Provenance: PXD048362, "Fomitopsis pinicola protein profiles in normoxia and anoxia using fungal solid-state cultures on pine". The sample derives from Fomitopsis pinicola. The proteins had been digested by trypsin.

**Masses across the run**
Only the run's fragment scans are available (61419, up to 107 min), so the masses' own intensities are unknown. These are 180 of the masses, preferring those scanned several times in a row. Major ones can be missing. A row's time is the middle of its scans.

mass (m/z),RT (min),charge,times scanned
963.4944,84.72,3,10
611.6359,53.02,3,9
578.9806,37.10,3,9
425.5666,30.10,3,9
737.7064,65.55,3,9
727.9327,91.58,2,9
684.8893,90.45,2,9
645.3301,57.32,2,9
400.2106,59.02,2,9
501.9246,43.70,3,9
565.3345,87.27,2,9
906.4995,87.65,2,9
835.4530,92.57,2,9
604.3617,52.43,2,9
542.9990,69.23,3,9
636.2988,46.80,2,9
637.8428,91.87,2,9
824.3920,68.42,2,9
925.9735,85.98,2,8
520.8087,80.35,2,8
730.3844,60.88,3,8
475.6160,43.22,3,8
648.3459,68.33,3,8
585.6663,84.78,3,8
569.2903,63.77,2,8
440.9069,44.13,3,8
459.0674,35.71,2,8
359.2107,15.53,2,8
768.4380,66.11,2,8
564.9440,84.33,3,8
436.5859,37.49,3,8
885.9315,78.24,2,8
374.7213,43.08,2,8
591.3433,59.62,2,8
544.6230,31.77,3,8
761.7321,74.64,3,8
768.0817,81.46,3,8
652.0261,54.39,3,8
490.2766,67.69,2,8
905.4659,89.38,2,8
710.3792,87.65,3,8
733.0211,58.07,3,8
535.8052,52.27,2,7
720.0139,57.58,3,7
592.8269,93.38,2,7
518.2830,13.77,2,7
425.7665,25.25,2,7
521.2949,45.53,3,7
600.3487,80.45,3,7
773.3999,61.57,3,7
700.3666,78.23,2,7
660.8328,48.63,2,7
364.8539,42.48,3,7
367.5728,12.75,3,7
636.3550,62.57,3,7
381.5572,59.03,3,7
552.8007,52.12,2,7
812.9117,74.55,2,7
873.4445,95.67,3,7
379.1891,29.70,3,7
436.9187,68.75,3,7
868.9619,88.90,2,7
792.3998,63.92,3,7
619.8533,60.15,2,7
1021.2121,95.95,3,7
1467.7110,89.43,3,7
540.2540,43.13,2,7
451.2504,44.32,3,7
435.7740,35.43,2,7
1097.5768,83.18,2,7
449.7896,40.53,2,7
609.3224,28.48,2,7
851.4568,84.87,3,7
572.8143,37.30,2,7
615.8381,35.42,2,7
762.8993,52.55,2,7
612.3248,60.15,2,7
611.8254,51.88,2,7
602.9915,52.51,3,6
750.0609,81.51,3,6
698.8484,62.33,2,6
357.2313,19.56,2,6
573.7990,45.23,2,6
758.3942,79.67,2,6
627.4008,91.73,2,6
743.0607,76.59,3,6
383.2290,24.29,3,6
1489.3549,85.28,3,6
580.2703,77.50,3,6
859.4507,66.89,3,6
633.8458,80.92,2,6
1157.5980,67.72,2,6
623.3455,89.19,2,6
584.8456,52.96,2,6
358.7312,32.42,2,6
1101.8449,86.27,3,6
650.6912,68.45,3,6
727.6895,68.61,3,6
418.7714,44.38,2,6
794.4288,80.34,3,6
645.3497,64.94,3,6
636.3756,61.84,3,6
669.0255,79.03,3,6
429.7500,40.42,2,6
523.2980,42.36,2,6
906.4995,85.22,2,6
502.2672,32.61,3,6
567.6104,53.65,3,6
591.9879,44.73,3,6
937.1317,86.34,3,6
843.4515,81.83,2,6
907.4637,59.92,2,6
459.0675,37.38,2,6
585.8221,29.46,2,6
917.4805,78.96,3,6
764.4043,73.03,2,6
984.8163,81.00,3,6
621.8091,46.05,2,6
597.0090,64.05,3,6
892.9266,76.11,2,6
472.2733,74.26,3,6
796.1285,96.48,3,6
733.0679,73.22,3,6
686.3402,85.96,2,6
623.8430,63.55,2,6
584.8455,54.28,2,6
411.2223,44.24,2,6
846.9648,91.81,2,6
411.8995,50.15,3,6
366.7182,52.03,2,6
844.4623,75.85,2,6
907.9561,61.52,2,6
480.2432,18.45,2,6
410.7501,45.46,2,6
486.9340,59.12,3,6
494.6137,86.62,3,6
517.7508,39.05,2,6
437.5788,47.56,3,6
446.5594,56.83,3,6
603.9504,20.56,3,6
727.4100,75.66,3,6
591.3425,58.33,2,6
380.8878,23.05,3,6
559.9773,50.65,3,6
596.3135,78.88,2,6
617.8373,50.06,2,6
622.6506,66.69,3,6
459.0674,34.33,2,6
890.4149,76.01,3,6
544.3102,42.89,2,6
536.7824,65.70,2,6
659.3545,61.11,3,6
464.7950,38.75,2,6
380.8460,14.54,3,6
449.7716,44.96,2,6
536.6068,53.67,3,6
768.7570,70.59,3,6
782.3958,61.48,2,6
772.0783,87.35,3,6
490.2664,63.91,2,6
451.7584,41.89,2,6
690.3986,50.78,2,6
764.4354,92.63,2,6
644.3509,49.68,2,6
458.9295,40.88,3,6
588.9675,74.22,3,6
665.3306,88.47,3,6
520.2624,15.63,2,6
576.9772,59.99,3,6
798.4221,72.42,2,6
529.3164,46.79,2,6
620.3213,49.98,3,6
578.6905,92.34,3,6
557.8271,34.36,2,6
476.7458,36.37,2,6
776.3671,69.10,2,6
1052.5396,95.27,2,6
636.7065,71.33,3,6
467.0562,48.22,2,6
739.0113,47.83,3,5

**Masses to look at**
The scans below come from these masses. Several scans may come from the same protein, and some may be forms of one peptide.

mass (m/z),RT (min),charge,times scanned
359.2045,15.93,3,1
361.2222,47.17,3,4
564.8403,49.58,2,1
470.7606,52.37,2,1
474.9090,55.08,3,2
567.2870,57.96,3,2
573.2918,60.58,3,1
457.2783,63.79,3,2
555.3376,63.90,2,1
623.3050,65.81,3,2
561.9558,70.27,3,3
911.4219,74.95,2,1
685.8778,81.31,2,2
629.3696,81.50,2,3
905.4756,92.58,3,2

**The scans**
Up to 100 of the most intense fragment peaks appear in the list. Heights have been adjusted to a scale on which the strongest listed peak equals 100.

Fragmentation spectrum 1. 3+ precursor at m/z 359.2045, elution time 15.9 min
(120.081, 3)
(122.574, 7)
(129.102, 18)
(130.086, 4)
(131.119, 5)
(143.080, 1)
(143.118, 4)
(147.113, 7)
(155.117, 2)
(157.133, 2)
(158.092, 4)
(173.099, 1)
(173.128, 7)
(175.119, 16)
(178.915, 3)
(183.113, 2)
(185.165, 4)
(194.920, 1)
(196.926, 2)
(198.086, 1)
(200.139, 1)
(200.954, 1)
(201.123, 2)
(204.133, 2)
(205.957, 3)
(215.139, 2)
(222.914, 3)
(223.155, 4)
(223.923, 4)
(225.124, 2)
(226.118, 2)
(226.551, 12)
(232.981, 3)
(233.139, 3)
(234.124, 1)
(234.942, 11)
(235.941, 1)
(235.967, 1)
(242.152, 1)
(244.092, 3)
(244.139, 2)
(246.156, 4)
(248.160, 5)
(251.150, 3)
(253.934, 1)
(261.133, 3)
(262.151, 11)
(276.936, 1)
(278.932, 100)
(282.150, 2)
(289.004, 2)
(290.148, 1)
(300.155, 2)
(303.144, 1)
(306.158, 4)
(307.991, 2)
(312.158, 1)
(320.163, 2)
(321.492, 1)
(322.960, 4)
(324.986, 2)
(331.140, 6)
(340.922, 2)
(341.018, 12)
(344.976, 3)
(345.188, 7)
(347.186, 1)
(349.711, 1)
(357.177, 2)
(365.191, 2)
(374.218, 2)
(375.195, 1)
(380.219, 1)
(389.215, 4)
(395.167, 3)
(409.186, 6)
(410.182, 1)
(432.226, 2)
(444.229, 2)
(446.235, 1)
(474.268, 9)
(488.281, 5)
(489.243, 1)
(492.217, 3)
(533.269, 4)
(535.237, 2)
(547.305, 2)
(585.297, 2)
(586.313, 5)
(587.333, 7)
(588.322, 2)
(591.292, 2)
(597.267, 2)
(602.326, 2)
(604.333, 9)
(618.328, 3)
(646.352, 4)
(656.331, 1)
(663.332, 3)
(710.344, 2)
Possible sequences:
  IVSLKEDSGK (confidence 0.25)
  RSTRTGELR (confidence 0.05)
  anything else (confidence 0.70)
Different peptides fit this precursor.
Protein: glutamine--tRNA ligase (FOMPIDRAFT_1115624, S8FQS4, Fomitopsis schrenkii), if the peptide is right
What each peak is for the first candidate:
129.10	y1-H2O
130.09	y1-NH3
147.11	y1
185.17	a2
204.13	y2
432.23	y8(2+)
535.24	y5
663.33	y6

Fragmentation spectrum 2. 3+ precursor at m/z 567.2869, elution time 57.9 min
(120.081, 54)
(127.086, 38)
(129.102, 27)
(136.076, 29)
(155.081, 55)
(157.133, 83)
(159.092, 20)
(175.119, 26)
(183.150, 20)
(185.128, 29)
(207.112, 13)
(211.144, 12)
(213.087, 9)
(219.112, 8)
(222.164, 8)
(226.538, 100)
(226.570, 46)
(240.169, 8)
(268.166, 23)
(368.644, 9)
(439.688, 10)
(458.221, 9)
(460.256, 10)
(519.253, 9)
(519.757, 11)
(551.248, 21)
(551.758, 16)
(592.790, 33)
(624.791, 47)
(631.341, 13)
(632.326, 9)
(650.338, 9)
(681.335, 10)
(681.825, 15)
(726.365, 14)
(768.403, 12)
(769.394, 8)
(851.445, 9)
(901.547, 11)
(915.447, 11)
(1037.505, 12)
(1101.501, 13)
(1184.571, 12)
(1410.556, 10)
Possible sequences:
  ALGPLFGEM[+15.9949]HDEIVR (confidence 0.99)
Protein: Cytochrome P450 (FOMPIDRAFT_1118911, S8EBB4, Fomitopsis schrenkii)
What each peak is:
120.08	imm. F
157.13	a2
175.12	y1
185.13	b2
268.17	internal LGP
458.22	y7(2+)
519.25	y9-CH4SO(2+)
519.76	y9-CH4SO(2+)+i
551.25	y9(2+)
592.79	y10-CH4SO(2+)
624.79	y10(2+)
631.34	y5
681.34	y11(2+)
768.40	y6
915.45	y7
1037.51	y9-CH4SO
1101.50	y9
1184.57	y10-CH4SO

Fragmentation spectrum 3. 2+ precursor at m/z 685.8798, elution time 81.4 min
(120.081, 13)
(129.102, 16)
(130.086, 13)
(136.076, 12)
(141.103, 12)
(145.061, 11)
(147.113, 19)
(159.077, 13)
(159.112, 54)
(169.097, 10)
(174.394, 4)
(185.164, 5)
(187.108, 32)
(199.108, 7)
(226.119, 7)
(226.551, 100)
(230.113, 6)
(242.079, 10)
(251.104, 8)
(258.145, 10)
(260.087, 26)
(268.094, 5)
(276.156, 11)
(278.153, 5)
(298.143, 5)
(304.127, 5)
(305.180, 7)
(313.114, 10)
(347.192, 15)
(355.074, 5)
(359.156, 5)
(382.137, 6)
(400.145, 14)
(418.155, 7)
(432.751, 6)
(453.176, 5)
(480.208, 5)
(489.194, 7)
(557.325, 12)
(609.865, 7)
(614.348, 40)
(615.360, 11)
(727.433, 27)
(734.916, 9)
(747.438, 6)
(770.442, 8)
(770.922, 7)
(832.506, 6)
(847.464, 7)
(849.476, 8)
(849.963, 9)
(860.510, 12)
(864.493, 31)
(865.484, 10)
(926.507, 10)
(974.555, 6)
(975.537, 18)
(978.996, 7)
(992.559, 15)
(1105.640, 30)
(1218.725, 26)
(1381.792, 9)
Possible sequences:
  APENVLSLLEASK (confidence 0.65)
  APENVLSLIEASK (confidence 0.25)
Mass alone cannot separate the I and L versions.
Protein: Cytochrome P450 (FOMPIDRAFT_1118911, S8EBB4, Fomitopsis schrenkii)
What each peak is for the first candidate:
129.10	y1-H2O
130.09	y1-NH3
141.10	a2
147.11	y1
169.10	b2
298.14	b3
305.18	y3
747.44	y7
860.51	y8
Looks chimeric with: VSGDSAASYLLQHIGPLAEK/3 at m/z 686.03, with b2 187.11, y2 276.16, y3 347.19, b4 359.16, y5 557.33, y6 614.35, y7 727.43, y8 864.49, y9 992.56, y10 1105.64, y11 1218.73, y12 1381.79

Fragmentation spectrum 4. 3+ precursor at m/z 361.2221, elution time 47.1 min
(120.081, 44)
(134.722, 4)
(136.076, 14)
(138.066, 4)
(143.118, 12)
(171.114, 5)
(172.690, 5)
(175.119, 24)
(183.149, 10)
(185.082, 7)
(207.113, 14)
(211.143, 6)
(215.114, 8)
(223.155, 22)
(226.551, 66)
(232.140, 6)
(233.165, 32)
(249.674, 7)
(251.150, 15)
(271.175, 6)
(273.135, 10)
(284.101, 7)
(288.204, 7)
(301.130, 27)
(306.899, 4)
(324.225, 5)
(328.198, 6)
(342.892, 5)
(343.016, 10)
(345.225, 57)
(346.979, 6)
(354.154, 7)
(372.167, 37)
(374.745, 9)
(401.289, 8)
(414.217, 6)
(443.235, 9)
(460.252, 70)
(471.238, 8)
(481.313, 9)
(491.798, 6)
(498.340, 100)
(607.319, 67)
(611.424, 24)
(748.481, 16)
Possible sequences:
  VAYHIPIIR (confidence 0.99)
Protein: Cytochrome P450 (FOMPIDRAFT_1118911, S8EBB4, Fomitopsis schrenkii)
What each peak is:
136.08	imm. Y
143.12	a2
171.11	b2
175.12	y1
249.67	y4(2+)
271.18	y2-NH3
288.20	y2
328.20	y8(3+)
372.17	internal AYH
374.75	y6(2+)
401.29	y3
414.22	internal YHI
471.24	b4
481.31	y4-NH3
491.80	y8(2+)
498.34	y4
611.42	y5
748.48	y6

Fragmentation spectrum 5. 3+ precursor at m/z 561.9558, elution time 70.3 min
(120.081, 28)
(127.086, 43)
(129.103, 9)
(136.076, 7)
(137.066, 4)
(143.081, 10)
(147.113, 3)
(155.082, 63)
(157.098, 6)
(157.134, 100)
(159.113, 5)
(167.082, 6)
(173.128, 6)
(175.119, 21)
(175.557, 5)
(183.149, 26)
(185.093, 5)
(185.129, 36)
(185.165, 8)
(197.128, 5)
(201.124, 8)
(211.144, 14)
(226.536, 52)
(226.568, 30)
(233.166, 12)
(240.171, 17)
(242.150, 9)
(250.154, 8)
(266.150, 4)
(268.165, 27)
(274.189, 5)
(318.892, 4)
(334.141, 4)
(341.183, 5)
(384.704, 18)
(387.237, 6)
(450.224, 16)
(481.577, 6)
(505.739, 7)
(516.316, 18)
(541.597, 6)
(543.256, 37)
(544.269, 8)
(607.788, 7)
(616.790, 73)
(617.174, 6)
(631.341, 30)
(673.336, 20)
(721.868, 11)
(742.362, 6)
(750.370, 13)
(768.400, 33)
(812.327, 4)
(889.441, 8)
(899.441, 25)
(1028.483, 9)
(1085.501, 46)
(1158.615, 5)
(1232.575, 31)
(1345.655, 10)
Against scan 2, the neutral mass is about 15.99 Da lighter. Recurring here: that scan's b2, y1, y5 and y6. Shifted by that mass, divided by the ion's charge: that scan's y7 to 899.44, y7(2+) to 450.22, y9 to 1085.50, y9(2+) to 543.26, y10(2+) to 616.79.
Possible sequences:
  ALGPLFGEMHDEIVR (confidence 0.99)
Protein: Cytochrome P450 (FOMPIDRAFT_1118911, S8EBB4, Fomitopsis schrenkii)
What each peak is:
120.08	imm. F
127.09	internal GP-CO
155.08	internal GP
157.13	a2
175.12	y1
183.15	internal PL-CO
185.13	b2
211.14	internal PL
242.15	b3
268.17	internal LGP
274.19	y2
334.14	internal FGE
384.70	y6(2+)
450.22	y7(2+)
481.58	y12(3+)
505.74	y8-H2O(2+)
516.32	y4
543.26	y9(2+)
607.79	y10-H2O(2+)
616.79	y10(2+)
631.34	y5
673.34	y11(2+)
750.37	y13(2+)
768.40	y6
899.44	y7
1028.48	y8
1085.50	y9
1232.58	y10
1345.66	y11

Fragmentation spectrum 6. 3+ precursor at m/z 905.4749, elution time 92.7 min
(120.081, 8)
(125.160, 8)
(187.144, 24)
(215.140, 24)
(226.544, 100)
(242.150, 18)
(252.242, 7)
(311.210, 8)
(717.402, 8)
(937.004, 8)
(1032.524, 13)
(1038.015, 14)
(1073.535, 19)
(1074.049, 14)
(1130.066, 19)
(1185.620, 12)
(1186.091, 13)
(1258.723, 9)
Possible sequences:
  TLLQLASDQDELELLSLDRADVEK (confidence 0.90)
Protein: Eukaryotic translation initiation factor 3 subunit M (FOMPIDRAFT_1037362, S8E212, Fomitopsis schrenkii)
What each peak is:
187.14	a2
215.14	b2
717.40	y6
1032.52	y9
1038.02	y18(2+)
1073.54	y19(2+)
1130.07	y20(2+)
1258.72	y11

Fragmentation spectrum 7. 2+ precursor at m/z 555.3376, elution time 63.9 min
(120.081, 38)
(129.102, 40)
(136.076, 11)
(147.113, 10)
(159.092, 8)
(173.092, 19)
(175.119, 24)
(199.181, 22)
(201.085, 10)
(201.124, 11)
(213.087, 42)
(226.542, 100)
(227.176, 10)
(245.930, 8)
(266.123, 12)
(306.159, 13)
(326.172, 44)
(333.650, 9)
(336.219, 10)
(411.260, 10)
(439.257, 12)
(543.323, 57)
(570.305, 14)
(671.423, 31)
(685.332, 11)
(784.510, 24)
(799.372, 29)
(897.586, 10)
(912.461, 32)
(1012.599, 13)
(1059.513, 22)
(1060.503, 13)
Possible sequences:
  PDILKPTAVR (confidence 0.99)
Protein: Cytochrome P450 (FOMPIDRAFT_1118911, S8EBB4, Fomitopsis schrenkii)
What each peak is:
175.12	y1
213.09	b2
326.17	b3
336.22	y6(2+)
411.26	a4
439.26	b4
543.32	y5
671.42	y6
784.51	y7
897.59	y8
1012.60	y9

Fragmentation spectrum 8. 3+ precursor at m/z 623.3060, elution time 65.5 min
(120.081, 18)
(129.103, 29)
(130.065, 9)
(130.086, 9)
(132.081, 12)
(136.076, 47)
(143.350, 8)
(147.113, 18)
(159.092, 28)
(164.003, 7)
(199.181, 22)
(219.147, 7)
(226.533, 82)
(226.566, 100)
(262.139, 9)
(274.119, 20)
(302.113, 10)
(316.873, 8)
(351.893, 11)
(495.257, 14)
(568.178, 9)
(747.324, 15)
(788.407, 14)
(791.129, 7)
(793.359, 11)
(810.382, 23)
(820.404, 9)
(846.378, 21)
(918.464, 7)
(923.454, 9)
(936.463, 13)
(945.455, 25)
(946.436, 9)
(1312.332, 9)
Possible sequences:
  YLMHSDVVLWEGYQK (confidence 0.90)
Protein: Cytochrome P450 (FOMPIDRAFT_1118911, S8EBB4, Fomitopsis schrenkii)
What each peak is:
129.10	y1-H2O
130.09	y1-NH3
136.08	imm. Y
147.11	y1
159.09	imm. W
495.26	y4
747.32	b6
793.36	y6-NH3
810.38	y6
846.38	b7
923.45	y7
945.46	b8

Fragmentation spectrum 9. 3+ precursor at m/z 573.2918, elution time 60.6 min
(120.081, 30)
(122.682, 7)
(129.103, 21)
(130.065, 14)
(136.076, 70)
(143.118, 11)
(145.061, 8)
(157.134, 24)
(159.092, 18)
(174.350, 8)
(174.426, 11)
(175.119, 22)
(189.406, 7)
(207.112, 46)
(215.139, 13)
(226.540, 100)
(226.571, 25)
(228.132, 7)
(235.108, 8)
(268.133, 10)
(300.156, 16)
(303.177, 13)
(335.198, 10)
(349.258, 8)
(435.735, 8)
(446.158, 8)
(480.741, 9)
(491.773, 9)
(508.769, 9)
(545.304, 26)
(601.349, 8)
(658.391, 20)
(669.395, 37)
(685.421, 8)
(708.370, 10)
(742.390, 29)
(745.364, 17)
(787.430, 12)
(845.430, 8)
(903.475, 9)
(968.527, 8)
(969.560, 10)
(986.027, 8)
Possible sequences:
  SFERPQWELLEQR (confidence 0.95)
Protein: Eukaryotic translation initiation factor 3 subunit M (FOMPIDRAFT_1037362, S8E212, Fomitopsis schrenkii)
What each peak is:
120.08	imm. F
159.09	imm. W
175.12	y1
207.11	a2
235.11	b2
303.18	y2
545.30	y4
658.39	y5
742.39	y11(2+)
745.36	b6
787.43	y6

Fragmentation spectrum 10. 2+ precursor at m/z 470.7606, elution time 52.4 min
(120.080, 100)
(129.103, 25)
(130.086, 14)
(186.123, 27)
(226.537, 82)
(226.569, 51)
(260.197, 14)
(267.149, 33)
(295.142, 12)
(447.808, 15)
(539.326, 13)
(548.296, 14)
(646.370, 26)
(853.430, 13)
Possible sequences:
  FFVASELK (confidence 0.90)
Protein: Cytochrome P450 (FOMPIDRAFT_1118911, S8EBB4, Fomitopsis schrenkii)
What each peak is:
120.08	imm. F
129.10	y1-H2O
130.09	y1-NH3
260.20	y2
267.15	a2
295.14	b2
646.37	y6

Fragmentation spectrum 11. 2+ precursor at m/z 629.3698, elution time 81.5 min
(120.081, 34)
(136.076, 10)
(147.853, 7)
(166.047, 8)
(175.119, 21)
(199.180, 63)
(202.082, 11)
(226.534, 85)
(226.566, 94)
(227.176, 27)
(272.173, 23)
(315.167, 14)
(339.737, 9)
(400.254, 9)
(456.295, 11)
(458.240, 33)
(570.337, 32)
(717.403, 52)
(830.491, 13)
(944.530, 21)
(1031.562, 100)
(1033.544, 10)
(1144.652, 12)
Possible sequences:
  ILSNLFNALPR (confidence 0.99)
Protein: Eukaryotic translation initiation factor 3 subunit M (FOMPIDRAFT_1037362, S8E212, Fomitopsis schrenkii)
What each peak is:
120.08	imm. F
175.12	y1
199.18	a2
202.08	internal SN
227.18	b2
272.17	y2
315.17	internal LSN
456.30	y4
570.34	y5
717.40	y6
830.49	y7
944.53	y8
1031.56	y9
1144.65	y10

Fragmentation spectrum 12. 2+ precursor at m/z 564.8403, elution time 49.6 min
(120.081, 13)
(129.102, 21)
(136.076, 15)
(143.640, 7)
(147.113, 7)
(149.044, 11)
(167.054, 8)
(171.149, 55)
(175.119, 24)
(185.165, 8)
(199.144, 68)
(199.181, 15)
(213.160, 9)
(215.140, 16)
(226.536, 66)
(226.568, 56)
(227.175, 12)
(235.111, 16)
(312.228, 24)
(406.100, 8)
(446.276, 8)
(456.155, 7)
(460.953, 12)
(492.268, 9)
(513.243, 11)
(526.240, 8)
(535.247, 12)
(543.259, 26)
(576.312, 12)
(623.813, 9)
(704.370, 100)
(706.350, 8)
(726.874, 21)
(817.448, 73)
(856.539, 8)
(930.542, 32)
Possible sequences:
  VVILGASSGIGR (confidence 0.90)
Protein: NAD(P)-binding protein (DAEQUDRAFT_762437, A0A165T8K6, Daedalea quercina)
What each peak is:
171.15	a2
175.12	y1
185.17	internal VI-CO
199.14	b2
199.18	internal IL-CO
213.16	internal VI
227.18	internal IL
312.23	b3
576.31	y6
704.37	y8
817.45	y9
930.54	y10

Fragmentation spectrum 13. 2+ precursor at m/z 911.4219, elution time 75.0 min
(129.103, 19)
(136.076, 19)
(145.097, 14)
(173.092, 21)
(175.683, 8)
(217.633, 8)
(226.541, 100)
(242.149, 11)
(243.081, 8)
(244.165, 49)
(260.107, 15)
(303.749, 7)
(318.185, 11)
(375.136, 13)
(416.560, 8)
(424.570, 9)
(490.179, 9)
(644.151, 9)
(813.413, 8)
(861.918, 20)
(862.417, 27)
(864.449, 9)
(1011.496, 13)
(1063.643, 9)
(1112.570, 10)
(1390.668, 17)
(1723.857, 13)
Possible sequences:
  TAMQDYTFSDGTFIPK (confidence 0.90)
Protein: Cytochrome P450 (FOMPIDRAFT_1118911, S8EBB4, Fomitopsis schrenkii)
What each peak is:
129.10	y1-H2O
136.08	imm. Y
145.10	a2
173.09	b2
244.17	y2
375.14	internal MQD
864.45	y8
1011.50	y9
1112.57	y10
1390.67	y12

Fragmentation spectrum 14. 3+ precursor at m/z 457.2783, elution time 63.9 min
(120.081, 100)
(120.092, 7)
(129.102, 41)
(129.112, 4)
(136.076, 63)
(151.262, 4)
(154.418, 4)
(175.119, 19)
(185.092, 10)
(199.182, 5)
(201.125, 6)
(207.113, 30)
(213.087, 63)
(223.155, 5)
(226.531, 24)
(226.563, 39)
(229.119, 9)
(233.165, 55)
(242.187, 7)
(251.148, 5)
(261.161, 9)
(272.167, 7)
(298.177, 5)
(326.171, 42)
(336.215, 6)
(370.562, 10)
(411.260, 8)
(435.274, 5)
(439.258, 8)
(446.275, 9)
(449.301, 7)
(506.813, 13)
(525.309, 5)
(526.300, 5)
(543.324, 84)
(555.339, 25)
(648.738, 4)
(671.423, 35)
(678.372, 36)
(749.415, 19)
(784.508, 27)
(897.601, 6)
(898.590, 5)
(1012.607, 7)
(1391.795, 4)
Relative to scan 7, this peptide measures about 260.15 Da heavier. Shared peaks include that scan's y1, y5, y6, y6(2+) and y7.
Possible sequences:
  LFPDILKPTAVR (confidence 0.99)
Protein: Cytochrome P450 (FOMPIDRAFT_1118911, S8EBB4, Fomitopsis schrenkii)
What each peak is:
120.08	imm. F
175.12	y1
185.09	internal PD-CO
201.13	internal DI-CO
213.09	internal PD
229.12	internal DI
233.17	a2
242.19	internal LK
261.16	b2
272.17	y5(2+)
326.17	internal PDI
336.22	y6(2+)
370.56	y10(3+)
439.26	internal PDIL
446.28	y4
449.30	y8(2+)
506.81	y9(2+)
526.30	y5-NH3
543.32	y5
555.34	y10(2+)
671.42	y6
784.51	y7

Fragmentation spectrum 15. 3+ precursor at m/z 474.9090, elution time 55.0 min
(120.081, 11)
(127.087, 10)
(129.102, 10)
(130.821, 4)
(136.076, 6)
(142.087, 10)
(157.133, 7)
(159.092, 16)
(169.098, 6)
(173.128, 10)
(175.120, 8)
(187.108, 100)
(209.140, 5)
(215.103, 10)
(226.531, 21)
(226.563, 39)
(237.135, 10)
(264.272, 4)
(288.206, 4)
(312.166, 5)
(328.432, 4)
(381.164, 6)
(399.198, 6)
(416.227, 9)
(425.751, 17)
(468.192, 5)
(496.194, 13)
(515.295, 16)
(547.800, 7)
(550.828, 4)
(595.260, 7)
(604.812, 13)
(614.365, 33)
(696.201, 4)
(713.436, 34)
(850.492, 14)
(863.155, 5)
Possible sequences:
  DVDGWHVVVSGPR (confidence 0.99)
Protein: Cytochrome P450 (FOMPIDRAFT_1118911, S8EBB4, Fomitopsis schrenkii)
What each peak is:
159.09	imm. W
175.12	y1
187.11	a2
209.14	internal HV-CO
215.10	b2
237.14	internal HV
312.17	y3-NH3
399.20	y4-NH3
416.23	y4
425.75	y8(2+)
496.19	internal DGWH
515.30	y5
604.81	y11(2+)
614.37	y6
713.44	y7
850.49	y8

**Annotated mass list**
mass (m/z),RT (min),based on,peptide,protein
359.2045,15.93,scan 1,IVSLKEDSGK (only a guess),"glutamine--tRNA ligase (S8FQS4), if the peptide is right"
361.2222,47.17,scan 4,VAYHIPIIR,Cytochrome P450 (S8EBB4)
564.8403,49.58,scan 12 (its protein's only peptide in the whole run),VVILGASSGIGR,NAD(P)-binding protein (A0A165T8K6) (rests on one peptide)
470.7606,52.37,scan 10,FFVASELK,Cytochrome P450 (S8EBB4)
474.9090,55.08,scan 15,DVDGWHVVVSGPR,Cytochrome P450 (S8EBB4)
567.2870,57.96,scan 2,ALGPLFGEM[+15.9949]HDEIVR,Cytochrome P450 (S8EBB4)
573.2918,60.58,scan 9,SFERPQWELLEQR,Eukaryotic translation initiation factor 3 subunit M (S8E212)
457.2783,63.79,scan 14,LFPDILKPTAVR,Cytochrome P450 (S8EBB4)
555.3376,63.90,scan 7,PDILKPTAVR,Cytochrome P450 (S8EBB4)
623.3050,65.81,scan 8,YLMHSDVVLWEGYQK,Cytochrome P450 (S8EBB4)
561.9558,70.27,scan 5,ALGPLFGEMHDEIVR,Cytochrome P450 (S8EBB4)
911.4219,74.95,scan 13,TAMQDYTFSDGTFIPK,Cytochrome P450 (S8EBB4)
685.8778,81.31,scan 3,APENVLSLLEASK (I or L uncertain),Cytochrome P450 (S8EBB4)
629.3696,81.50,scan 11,ILSNLFNALPR,Eukaryotic translation initiation factor 3 subunit M (S8E212)
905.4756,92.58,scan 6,TLLQLASDQDELELLSLDRADVEK,Eukaryotic translation initiation factor 3 subunit M (S8E212)

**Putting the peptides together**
- Scans 2, 3, 4, 5, 7, 8, 10, 13, 14 and 15: 9 peptides of Cytochrome P450 (FOMPIDRAFT_1118911, S8EBB4, Fomitopsis schrenkii). These scans cover residues 25-39, 49-61, 69-81, 97-105, 111-125, 189-200, 340-355 and 420-427 of its 472 residues.
- Scans 6, 9 and 11: 3 peptides of Eukaryotic translation initiation factor 3 subunit M (FOMPIDRAFT_1037362, S8E212, Fomitopsis schrenkii). These scans cover residues 130-140, 151-174 and 367-379 of its 429 residues.